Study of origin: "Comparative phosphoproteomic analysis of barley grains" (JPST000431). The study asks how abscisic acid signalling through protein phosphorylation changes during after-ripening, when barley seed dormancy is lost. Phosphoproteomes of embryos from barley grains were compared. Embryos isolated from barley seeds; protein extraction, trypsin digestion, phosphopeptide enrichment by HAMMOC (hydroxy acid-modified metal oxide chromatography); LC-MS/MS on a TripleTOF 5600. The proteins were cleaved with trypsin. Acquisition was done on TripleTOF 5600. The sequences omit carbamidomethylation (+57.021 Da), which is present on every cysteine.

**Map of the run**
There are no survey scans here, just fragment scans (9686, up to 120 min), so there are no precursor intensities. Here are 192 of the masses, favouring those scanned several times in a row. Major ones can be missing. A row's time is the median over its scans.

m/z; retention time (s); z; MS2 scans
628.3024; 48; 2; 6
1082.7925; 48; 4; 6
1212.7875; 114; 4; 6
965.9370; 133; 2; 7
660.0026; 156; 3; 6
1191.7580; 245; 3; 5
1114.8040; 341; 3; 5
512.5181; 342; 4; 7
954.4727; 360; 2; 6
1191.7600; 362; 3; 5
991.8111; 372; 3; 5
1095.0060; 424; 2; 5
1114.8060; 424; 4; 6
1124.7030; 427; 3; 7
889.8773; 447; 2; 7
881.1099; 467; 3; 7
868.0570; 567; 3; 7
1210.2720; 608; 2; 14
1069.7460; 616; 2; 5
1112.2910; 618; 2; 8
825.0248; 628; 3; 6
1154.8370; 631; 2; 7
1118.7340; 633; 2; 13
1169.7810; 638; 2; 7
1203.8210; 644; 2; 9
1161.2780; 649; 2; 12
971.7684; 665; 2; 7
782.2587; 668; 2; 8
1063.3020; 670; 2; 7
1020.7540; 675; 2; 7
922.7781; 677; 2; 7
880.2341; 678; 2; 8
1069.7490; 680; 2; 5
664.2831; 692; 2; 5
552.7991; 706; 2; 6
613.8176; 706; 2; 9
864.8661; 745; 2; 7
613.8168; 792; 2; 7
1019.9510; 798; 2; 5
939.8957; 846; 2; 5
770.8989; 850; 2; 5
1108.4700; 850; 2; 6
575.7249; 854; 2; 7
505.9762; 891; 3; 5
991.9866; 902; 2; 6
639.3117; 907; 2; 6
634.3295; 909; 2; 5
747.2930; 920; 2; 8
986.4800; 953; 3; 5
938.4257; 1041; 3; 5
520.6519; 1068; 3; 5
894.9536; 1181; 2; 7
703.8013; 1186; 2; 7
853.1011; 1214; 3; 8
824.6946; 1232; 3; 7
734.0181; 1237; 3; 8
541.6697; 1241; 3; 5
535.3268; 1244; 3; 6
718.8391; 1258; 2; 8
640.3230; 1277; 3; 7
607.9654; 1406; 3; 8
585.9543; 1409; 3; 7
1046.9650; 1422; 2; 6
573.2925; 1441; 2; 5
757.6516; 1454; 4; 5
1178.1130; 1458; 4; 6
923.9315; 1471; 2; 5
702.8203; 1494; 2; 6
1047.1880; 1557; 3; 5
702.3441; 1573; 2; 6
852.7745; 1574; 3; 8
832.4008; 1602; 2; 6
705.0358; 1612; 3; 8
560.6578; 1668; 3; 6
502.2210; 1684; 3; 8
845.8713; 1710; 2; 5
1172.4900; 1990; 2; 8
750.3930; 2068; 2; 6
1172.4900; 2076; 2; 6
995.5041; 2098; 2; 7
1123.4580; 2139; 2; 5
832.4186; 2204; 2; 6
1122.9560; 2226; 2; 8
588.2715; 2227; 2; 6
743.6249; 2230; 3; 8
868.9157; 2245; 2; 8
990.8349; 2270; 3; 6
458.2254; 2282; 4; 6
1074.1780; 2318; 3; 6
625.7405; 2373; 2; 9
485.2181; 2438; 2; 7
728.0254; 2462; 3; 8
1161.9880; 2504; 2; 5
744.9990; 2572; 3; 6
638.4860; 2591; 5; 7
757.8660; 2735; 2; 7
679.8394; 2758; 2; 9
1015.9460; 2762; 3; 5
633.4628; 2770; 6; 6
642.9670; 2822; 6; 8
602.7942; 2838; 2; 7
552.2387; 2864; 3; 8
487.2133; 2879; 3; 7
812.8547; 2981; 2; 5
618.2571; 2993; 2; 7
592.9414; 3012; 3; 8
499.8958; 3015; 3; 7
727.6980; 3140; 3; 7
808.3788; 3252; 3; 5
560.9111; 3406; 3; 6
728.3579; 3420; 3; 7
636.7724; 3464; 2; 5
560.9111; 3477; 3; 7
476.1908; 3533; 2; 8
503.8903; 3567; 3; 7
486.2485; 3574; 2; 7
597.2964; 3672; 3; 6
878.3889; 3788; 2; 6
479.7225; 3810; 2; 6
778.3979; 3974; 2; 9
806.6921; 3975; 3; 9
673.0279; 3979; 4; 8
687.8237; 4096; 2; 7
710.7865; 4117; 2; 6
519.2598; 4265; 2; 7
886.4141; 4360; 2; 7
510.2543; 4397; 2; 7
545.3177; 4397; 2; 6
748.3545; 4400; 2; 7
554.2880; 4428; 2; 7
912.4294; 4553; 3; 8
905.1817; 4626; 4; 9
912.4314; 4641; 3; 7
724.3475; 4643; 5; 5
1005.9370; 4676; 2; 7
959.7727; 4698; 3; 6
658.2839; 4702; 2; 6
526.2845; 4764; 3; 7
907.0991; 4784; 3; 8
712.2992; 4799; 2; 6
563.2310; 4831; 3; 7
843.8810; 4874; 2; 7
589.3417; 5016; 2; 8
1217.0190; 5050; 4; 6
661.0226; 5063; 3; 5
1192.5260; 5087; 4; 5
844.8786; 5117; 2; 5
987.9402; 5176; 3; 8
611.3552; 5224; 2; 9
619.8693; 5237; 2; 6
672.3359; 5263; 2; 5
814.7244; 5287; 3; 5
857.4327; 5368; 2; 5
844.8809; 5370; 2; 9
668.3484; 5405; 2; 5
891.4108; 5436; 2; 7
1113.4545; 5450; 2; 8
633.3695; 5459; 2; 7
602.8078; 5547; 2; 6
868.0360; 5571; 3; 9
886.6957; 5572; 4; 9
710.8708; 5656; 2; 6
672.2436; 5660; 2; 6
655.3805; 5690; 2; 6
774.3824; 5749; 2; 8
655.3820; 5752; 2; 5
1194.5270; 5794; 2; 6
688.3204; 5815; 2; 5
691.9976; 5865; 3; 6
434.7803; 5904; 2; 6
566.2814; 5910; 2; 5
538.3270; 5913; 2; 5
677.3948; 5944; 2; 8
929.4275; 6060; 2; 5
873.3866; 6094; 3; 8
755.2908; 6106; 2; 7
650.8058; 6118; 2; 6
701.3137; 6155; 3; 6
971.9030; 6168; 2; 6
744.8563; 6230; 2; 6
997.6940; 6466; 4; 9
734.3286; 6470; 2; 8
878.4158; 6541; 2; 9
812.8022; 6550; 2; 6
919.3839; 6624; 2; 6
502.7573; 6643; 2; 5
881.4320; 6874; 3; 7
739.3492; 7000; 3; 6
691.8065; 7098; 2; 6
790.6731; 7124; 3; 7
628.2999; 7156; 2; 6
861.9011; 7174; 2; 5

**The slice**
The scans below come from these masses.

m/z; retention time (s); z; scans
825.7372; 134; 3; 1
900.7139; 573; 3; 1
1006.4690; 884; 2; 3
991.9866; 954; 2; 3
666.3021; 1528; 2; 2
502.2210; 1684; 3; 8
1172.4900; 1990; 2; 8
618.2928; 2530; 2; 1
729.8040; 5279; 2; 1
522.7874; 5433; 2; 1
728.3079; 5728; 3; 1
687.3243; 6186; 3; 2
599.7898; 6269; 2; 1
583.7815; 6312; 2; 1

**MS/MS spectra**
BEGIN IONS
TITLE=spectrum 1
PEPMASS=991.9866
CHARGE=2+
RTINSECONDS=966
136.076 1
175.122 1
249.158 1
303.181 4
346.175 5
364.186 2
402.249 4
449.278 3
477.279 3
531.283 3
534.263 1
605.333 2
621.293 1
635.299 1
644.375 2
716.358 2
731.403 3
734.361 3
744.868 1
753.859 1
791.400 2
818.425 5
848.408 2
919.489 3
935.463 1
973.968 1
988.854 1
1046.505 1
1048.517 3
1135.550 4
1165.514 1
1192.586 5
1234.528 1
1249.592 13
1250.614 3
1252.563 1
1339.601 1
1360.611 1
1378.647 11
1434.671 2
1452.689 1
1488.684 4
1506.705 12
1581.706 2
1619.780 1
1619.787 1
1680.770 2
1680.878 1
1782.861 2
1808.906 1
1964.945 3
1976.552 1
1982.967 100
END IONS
Proposed peptides:
1. VTYIQEGGSETSSLEVQR - 0.99
Assignments: 136.076: immonium Y, 175.122: y1, 303.181: y2, 346.175: b3-H2O, 364.186: b3, 402.249: y3, 449.278: a4, 477.279: b4, 531.283: y4, 605.333: b5, 644.375: y5, 716.358: b6-H2O, 731.403: y6, 734.361: b6, 753.859: y14^2+, 791.400: b7, 818.425: y7, 848.408: b8, 919.489: y8, 935.463: b9, 1048.517: y9, 1135.550: y10, 1192.586: y11, 1249.592: y12, 1252.563: b12, 1339.601: b13, 1360.611: y13-H2O, 1378.647: y13, 1434.671: b14-H2O, 1452.689: b14, 1488.684: y14-H2O, 1506.705: y14, 1581.706: b15, 1619.787: y15, 1680.770: b16, 1782.861: y16, 1982.967: prec

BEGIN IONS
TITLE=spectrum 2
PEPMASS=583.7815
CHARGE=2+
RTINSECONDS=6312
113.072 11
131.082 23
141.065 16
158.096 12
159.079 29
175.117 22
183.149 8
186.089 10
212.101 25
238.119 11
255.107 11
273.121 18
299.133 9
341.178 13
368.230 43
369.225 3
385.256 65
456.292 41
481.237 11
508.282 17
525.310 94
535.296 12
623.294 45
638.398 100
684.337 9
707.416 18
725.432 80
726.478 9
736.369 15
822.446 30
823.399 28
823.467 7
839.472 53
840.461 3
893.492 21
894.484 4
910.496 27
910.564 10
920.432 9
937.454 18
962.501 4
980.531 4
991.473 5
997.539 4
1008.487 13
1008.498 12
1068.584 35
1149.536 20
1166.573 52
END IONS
Proposed peptides:
1. ASANSLS[Phospho]APIR - 0.99
Assignments: 131.082: a2, 141.065: b2-H2O, 159.079: b2, 175.117: y1, 186.089: AN internal, 212.101: b3-H2O, 255.107: SAN-H2O internal, 273.121: SAN internal, 368.230: y3-NH3, 385.256: y3, 456.292: y4, 525.310: y5-H3PO4, 623.294: y5, 638.398: y6-H3PO4, 684.337: b8-H3PO4, 725.432: y7-H3PO4, 736.369: y6, 823.399: y7, 839.472: y8-H3PO4, 894.484: b10-H3PO4, 910.496: y9-H3PO4, 920.432: y8-NH3, 937.454: y8, 991.473: y9-NH3, 997.539: y10-H3PO4, 1008.487: y9

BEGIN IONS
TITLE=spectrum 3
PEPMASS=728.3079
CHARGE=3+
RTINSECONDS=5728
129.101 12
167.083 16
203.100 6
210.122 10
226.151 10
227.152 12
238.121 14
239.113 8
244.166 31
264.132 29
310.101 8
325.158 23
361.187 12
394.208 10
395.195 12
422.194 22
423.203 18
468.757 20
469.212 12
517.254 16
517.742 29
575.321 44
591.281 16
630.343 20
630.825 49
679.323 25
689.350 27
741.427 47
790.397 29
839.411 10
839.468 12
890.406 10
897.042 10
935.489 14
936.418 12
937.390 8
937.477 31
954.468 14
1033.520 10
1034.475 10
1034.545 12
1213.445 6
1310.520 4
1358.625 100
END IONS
Proposed peptides: unassigned

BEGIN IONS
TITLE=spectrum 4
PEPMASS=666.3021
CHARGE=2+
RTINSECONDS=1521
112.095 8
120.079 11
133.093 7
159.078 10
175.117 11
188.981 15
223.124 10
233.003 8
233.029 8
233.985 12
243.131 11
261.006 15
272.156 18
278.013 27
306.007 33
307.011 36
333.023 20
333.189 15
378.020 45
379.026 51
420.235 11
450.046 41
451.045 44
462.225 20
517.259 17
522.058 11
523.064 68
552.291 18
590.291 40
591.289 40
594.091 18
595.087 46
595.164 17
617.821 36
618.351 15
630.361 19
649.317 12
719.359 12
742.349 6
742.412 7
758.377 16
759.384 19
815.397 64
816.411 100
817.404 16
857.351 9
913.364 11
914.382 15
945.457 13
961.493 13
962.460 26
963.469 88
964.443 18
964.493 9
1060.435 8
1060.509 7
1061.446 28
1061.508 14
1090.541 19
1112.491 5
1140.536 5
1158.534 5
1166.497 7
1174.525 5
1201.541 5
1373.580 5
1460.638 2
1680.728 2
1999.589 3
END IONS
Proposed peptides:
1. TGIFGS[Phospho]VQESAR - 0.99
Assignments: 120.079: immonium F, 159.078: b2, 175.117: y1, 272.156: b3, 333.189: y3, 462.225: y4, 590.291: y5, 758.377: y7-H3PO4, 815.397: y8-H3PO4, 913.364: y8, 962.460: y9-H3PO4, 1060.435: y9

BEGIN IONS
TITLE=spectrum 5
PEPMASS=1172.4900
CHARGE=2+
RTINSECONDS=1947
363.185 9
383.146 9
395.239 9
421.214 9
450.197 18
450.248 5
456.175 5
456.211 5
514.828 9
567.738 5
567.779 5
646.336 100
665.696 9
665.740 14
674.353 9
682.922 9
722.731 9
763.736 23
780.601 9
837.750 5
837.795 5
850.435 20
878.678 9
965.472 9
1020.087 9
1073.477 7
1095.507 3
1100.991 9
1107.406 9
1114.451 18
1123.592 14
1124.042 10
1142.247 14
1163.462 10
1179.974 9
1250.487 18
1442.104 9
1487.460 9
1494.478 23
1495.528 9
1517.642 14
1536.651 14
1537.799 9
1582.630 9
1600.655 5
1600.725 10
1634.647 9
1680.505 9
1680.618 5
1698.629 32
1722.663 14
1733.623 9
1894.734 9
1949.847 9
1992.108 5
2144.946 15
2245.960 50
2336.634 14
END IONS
Proposed peptides:
1. T[Phospho]PPVESVESEDEDGFPVSESK - 0.65
2. TPPVESVES[Phospho]EDEDGFPVSESK - 0.15
3. TPPVES[Phospho]VESEDEDGFPVSESK - 0.10
Too few site-determining ions to place the modification firmly.
Assignments, assuming the first: 363.185: y3, 646.336: y6, 850.435: y8, 965.472: y9, 1073.477: y20-NH3^2+, 1163.462: prec-H2O^2+, 1250.487: b11, 1536.651: y14-H2O, 1600.655: b15-H3PO4, 1680.618: b15-H2O, 1698.629: b15, 1894.734: b17, 2144.946: y20-H2O

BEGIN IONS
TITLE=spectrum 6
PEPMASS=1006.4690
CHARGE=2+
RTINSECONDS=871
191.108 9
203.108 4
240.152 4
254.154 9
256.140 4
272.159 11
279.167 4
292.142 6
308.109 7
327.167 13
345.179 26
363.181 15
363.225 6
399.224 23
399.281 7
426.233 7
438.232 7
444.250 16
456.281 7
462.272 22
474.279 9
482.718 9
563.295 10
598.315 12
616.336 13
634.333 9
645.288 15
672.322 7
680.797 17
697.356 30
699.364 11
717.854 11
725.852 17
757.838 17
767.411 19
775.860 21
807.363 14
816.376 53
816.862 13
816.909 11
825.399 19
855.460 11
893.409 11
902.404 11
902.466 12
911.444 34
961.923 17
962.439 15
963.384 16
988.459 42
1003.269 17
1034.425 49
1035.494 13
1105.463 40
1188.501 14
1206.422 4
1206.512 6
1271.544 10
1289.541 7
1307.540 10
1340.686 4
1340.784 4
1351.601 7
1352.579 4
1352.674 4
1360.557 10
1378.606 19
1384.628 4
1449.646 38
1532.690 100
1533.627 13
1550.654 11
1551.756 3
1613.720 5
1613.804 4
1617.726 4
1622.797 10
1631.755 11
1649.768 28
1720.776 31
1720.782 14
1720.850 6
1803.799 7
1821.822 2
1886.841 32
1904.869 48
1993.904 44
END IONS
Proposed peptides:
1. REIGGDS[Phospho]PAAATTAATVATTA - 0.99
Assignments: 272.159: ATV internal, 345.179: y4-H2O, 363.181: y4, 444.250: y5-H2O, 563.295: y6, 616.336: y7-H2O, 634.333: y7, 645.288: b13-H2O^2+, 680.797: b14-H2O^2+, 775.860: b16^2+, 816.376: b17-H2O^2+, 816.862: b17-NH3^2+, 902.404: b19-H2O^2+, 963.384: b9, 1034.425: b10, 1105.463: b11, 1188.501: b12-H2O, 1206.512: b12, 1289.541: b13-H2O, 1307.540: b13, 1378.606: b14, 1384.628: y15, 1449.646: b15, 1532.690: b16-H2O, 1550.654: b16, 1551.756: b17-H3PO4, 1613.720: y18, 1622.797: b18-H3PO4, 1631.755: b17-H2O, 1649.768: b17, 1720.782: b18, 1803.799: b19-H2O, 1821.822: b19, 1904.869: b20-H2O

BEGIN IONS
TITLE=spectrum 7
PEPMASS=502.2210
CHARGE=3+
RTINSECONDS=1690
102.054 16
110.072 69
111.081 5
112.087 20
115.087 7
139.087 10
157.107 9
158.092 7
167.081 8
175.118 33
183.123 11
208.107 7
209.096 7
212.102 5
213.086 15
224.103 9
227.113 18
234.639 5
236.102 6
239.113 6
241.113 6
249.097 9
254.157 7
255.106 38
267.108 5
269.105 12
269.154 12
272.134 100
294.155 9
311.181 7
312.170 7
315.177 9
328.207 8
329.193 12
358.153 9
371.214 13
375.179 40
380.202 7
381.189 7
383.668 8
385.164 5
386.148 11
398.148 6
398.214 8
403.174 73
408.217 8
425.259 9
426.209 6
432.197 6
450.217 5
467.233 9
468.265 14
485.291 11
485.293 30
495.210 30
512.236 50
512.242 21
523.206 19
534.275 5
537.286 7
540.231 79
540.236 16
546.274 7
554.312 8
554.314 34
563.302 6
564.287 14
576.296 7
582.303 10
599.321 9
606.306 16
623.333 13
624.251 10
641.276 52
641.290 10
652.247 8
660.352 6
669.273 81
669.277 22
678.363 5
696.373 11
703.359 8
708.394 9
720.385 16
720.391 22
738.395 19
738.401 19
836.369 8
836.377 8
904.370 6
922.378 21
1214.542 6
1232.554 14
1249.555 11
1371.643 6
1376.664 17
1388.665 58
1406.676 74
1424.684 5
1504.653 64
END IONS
Proposed peptides:
1. RDMHEPSS[Phospho]PGRR - 0.80
2. RDMHEPS[Phospho]SPGRR - 0.20
Too few site-determining ions to place the modification firmly.
Assignments, assuming the first: 102.054: immonium E, 110.072: immonium H, 112.087: immonium R-NH3, 157.107: y1-H2O, 158.092: y1-NH3, 175.118: y1, 234.639: y4-NH3^2+, 255.106: b2-NH3, 272.134: b2, 311.181: PGR internal, 371.214: y3-NH3, 375.179: a3, 383.668: b6^2+, 385.164: b3-H2O, 386.148: b3-NH3, 398.148: MHE internal, 403.174: b3, 468.265: y4-NH3, 485.293: y4, 512.236: a4, 523.206: b4-NH3, 540.236: b4, 554.314: y5-H3PO4, 641.276: a5, 652.247: b5-NH3, 669.277: b5, 738.401: y7-H3PO4, 836.377: y7, 922.378: b8-H3PO4, 1232.554: b11-H3PO4, 1504.653: prec

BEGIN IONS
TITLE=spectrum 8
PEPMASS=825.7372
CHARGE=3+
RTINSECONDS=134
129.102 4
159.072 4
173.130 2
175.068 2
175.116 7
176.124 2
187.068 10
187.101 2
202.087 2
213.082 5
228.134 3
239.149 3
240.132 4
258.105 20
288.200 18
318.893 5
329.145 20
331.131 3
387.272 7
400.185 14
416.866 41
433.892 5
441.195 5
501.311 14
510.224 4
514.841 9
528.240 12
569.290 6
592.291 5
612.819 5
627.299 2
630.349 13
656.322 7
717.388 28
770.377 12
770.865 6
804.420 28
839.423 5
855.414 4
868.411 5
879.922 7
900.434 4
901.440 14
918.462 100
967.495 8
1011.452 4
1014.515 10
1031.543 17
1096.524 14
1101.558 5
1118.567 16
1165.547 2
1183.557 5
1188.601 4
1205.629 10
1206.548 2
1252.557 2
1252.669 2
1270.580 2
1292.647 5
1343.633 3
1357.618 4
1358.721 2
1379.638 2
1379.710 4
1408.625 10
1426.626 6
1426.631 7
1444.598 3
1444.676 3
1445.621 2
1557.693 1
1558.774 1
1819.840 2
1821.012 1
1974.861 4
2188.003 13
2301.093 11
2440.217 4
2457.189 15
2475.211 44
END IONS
Proposed peptides:
1. DAAAAQKPDVESSSSINSSENVLR - 0.99
Assignments: 175.116: y1, 187.068: b2, 228.134: IN internal, 258.105: b3, 288.200: y2, 329.145: b4, 387.272: y3, 400.185: b5, 441.195: PDVE internal, 501.311: y4, 510.224: b6-H2O, 528.240: b6, 592.291: b12^2+, 630.349: y5, 717.388: y6, 770.377: b16-H2O^2+, 770.865: b16-NH3^2+, 804.420: y7, 868.411: b9, 879.922: b18^2+, 901.440: y8-NH3, 918.462: y8, 967.495: b10, 1014.515: y9-NH3, 1031.543: y9, 1096.524: b11, 1101.558: y10-NH3, 1118.567: y10, 1165.547: b12-H2O, 1183.557: b12, 1188.601: y11-NH3, 1205.629: y11, 1252.557: b13-H2O, 1270.580: b13, 1292.647: y12, 1357.618: b14, 1426.631: b15-H2O, 1444.676: b15, 1819.840: y17, 1974.861: b20, 2188.003: b22, 2301.093: b23

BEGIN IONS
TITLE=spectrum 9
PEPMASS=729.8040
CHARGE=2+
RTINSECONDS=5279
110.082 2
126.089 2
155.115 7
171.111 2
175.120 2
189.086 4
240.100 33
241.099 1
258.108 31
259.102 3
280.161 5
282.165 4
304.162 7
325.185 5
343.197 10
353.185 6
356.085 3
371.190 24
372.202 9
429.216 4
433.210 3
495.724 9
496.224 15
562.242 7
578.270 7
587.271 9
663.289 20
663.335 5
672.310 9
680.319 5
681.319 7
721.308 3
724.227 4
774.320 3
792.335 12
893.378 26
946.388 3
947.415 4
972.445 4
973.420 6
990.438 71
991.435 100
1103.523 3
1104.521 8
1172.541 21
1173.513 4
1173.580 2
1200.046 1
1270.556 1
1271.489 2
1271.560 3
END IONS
Proposed peptides:
1. TSS[Phospho]LPTETEEER - 0.95
Assignments: 175.120: y1, 189.086: b2, 258.108: b3-H3PO4, 304.162: y2, 356.085: b3, 371.190: b4-H3PO4, 433.210: y3, 495.724: y8^2+, 562.242: y4, 663.289: y5, 774.320: y6-H2O, 792.335: y6, 893.378: y7, 972.445: y8-H2O, 973.420: y8-NH3, 990.438: y8, 1103.523: y9, 1172.541: y10-H3PO4

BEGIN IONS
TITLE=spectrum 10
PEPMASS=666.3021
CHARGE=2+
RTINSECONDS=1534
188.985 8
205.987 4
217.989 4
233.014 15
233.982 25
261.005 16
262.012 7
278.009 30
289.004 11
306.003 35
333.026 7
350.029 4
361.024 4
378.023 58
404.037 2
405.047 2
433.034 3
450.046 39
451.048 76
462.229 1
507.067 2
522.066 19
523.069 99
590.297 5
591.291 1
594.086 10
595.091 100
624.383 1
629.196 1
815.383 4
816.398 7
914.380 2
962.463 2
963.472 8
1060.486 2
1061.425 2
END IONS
Proposed peptides:
1. T[Phospho]GIFGSVQESAR - 0.45
2. TGIFGS[Phospho]VQESAR - 0.15
Too few site-determining ions to place the modification firmly.
Assignments, assuming the first: 462.229: y4, 590.297: y5, 816.398: y8-NH3, 962.463: y9-H2O, 963.472: y9-NH3

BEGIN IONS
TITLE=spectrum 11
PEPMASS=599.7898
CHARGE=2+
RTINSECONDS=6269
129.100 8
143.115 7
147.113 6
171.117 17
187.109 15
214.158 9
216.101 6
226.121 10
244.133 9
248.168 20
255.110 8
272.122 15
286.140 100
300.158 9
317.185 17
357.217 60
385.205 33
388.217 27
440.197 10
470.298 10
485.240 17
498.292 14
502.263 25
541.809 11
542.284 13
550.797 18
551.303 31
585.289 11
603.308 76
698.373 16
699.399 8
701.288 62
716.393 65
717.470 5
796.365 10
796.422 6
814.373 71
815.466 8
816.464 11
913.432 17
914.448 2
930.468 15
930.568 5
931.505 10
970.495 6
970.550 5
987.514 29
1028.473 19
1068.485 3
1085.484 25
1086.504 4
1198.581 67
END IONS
Proposed peptides:
1. LGDVLTNAST[Phospho]K - 0.60
2. LGDVLTNAS[Phospho]TK - 0.40
Too few site-determining ions to place the modification firmly.
Assignments, assuming the first: 143.115: a2, 147.113: y1, 272.122: GDV internal, 286.140: b3, 317.185: y3-H3PO4, 385.205: b4, 388.217: y4-H3PO4, 470.298: a5, 498.292: b5, 502.263: y5-H3PO4, 550.797: prec-H3PO4^2+, 603.308: y6-H3PO4, 701.288: y6, 716.393: y7-H3PO4, 796.365: y7-H2O, 814.373: y7, 815.466: y8-H3PO4, 913.432: y8, 987.514: y10-H3PO4, 1028.473: y9, 1085.484: y10

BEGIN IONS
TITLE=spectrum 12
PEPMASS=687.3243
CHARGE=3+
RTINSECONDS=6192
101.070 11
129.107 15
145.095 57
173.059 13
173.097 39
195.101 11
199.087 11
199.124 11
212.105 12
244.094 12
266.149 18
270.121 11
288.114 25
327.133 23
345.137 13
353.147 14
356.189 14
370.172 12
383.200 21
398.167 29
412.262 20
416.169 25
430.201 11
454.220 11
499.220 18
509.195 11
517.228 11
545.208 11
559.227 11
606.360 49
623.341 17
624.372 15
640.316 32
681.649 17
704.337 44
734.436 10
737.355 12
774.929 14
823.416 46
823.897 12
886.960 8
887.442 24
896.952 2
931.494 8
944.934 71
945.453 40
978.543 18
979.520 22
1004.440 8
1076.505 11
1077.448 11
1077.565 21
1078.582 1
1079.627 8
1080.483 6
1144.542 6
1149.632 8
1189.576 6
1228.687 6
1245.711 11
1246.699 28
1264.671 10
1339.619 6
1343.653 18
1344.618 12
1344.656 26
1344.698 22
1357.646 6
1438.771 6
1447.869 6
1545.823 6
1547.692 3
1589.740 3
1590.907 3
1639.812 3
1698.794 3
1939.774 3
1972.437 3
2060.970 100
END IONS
Proposed peptides:
1. TADGATAEPAVDEKPPS[Phospho]PVK - 0.90
Assignments: 145.095: a2, 288.114: b3, 327.133: b4-H2O, 345.137: b4, 398.167: b5-H2O, 412.262: y4-H3PO4, 416.169: b5, 499.220: b6-H2O, 517.228: b6, 606.360: y6-H3PO4, 623.341: y12-H3PO4^2+, 681.649: prec-NH3^3+, 704.337: y6, 978.543: y9-H3PO4, 1076.505: y9, 1339.619: b14-NH3, 1343.653: y12, 1344.656: y12 isotope, 1698.794: y16-NH3

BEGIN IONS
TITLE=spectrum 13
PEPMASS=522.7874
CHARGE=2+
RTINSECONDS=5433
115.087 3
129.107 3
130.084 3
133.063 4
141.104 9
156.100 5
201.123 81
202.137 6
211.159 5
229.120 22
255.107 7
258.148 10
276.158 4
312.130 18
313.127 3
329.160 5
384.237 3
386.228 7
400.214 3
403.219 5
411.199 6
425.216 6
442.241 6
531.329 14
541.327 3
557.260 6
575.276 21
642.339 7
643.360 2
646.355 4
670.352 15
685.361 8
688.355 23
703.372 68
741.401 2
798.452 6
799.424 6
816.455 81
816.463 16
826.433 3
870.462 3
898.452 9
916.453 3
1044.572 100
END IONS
Proposed peptides:
1. DILGDRVEK - 0.99
Assignments: 130.084: y1-NH3, 201.123: a2, 229.120: b2, 258.148: y2-H2O, 276.158: y2, 329.160: GDR internal, 400.214: y7-NH3^2+, 442.241: LGDR internal, 531.329: y4, 646.355: y5, 670.352: b6, 685.361: y6-H2O, 703.372: y6, 798.452: y7-H2O, 799.424: y7-NH3, 816.455: y7, 898.452: b8, 1044.572: prec

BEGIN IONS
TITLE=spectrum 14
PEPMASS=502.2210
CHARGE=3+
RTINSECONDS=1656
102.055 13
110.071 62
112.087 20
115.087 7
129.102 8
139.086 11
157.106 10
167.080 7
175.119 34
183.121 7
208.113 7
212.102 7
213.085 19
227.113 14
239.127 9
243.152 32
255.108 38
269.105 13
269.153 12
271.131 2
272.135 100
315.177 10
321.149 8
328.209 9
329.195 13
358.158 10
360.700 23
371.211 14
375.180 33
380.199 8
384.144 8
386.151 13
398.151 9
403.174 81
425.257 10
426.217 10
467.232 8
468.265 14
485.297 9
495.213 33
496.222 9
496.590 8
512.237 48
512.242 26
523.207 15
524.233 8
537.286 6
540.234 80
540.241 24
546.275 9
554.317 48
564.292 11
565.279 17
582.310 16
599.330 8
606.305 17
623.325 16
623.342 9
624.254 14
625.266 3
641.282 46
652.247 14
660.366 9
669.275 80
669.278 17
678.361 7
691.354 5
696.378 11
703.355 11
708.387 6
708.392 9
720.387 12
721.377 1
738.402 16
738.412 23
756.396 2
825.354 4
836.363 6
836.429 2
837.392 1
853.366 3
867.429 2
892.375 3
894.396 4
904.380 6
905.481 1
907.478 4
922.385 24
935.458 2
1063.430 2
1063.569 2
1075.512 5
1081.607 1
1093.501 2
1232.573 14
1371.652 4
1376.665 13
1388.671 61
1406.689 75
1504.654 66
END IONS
Proposed peptides:
1. RDMHEPSS[Phospho]PGRR - 0.95
Assignments: 102.055: immonium E, 110.071: immonium H, 112.087: immonium R-NH3, 175.119: y1, 243.152: y4^2+, 255.108: b2-NH3, 272.135: b2, 371.211: y3-NH3, 375.180: a3, 386.151: b3-NH3, 398.151: MHE internal, 403.174: b3, 468.265: y4-NH3, 485.297: y4, 496.222: prec-H2O^3+, 512.242: a4, 523.207: b4-NH3, 540.234: b4, 554.317: y5-H3PO4, 641.282: a5, 652.247: b5-NH3, 669.278: b5, 738.402: y7-H3PO4, 836.363: y7, 853.366: b7, 867.429: y8-H3PO4, 922.385: b8-H3PO4, 1232.573: b11-H3PO4, 1504.654: prec

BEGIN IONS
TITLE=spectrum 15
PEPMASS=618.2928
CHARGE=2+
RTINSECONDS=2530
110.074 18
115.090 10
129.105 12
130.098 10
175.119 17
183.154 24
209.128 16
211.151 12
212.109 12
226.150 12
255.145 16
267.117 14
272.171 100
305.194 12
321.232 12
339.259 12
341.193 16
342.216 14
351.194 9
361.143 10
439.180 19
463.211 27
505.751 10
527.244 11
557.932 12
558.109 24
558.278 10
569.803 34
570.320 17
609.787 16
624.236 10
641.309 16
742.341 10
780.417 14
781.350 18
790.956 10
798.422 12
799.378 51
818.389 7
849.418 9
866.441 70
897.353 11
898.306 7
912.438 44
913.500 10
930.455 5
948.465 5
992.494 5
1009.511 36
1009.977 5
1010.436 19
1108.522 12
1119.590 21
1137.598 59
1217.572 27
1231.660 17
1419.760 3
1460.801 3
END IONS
Proposed peptides:
1. KPLGTNADS[Phospho]PR - 0.99
Assignments: 175.119: y1, 209.128: b2-NH3, 255.145: y2-NH3, 272.171: y2, 321.232: b3-H2O, 341.193: y3-H3PO4, 361.143: y6-H2O^2+, 609.787: prec-NH3^2+, 641.309: y6-H3PO4, 742.341: y7-H3PO4, 799.378: y8-H3PO4, 866.441: b9-H3PO4, 897.353: y8, 912.438: y9-H3PO4, 1009.511: y10-H3PO4, 1010.436: y9

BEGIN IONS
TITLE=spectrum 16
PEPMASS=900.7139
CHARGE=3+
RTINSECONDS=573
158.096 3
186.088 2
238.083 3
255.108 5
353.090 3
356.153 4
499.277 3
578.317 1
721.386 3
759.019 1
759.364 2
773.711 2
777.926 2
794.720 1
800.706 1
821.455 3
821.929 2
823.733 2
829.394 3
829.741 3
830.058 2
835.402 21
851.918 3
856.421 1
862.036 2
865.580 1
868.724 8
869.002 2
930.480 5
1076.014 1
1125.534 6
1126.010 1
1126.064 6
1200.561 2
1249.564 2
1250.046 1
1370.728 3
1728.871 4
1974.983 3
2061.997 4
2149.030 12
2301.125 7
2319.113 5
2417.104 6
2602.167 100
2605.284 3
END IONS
Proposed peptides:
1. NAS[Phospho]TS[Phospho]SDM[Oxidation]SSLASQGTPSNSAPLRR via the M+2 peak - 0.30
2. NAS[Phospho]TSS[Phospho]DM[Oxidation]SSLASQGTPSNSAPLRR via the M+2 peak - 0.25
3. NAS[Phospho]TSSDM[Oxidation]S[Phospho]SLASQGTPSNSAPLRR via the M+2 peak - 0.15
Too few site-determining ions to place the modification firmly.
Assignments, assuming the first: 158.096: a2, 186.088: b2, 255.108: b3-H3PO4, 353.090: b3, 356.153: b4-H3PO4, 499.277: y9^2+, 578.317: y11^2+, 721.386: y14^2+, 777.926: y15^2+, 821.455: y16^2+, 862.036: y24^3+, 1370.728: y13, 1728.871: y17

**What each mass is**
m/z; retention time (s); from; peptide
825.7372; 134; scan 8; DAAAAQKPDVESSSSINSSENVLR
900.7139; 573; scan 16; NAS[Phospho]TS[Phospho]SDM[Oxidation]SSLASQGTPSNSAPLRR via the M+2 peak (only a guess)
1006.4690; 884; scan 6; REIGGDS[Phospho]PAAATTAATVATTA
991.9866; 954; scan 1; VTYIQEGGSETSSLEVQR
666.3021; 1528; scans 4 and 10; TGIFGS[Phospho]VQESAR
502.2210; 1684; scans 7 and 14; RDMHEPSS[Phospho]PGRR
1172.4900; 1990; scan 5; T[Phospho]PPVESVESEDEDGFPVSESK (site uncertain)
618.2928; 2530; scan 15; KPLGTNADS[Phospho]PR
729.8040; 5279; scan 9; TSS[Phospho]LPTETEEER
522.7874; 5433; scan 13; DILGDRVEK
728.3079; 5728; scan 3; unknown
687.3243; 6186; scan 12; TADGATAEPAVDEKPPS[Phospho]PVK
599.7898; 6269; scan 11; LGDVLTNAST[Phospho]K (site uncertain)
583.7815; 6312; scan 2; ASANSLS[Phospho]APIR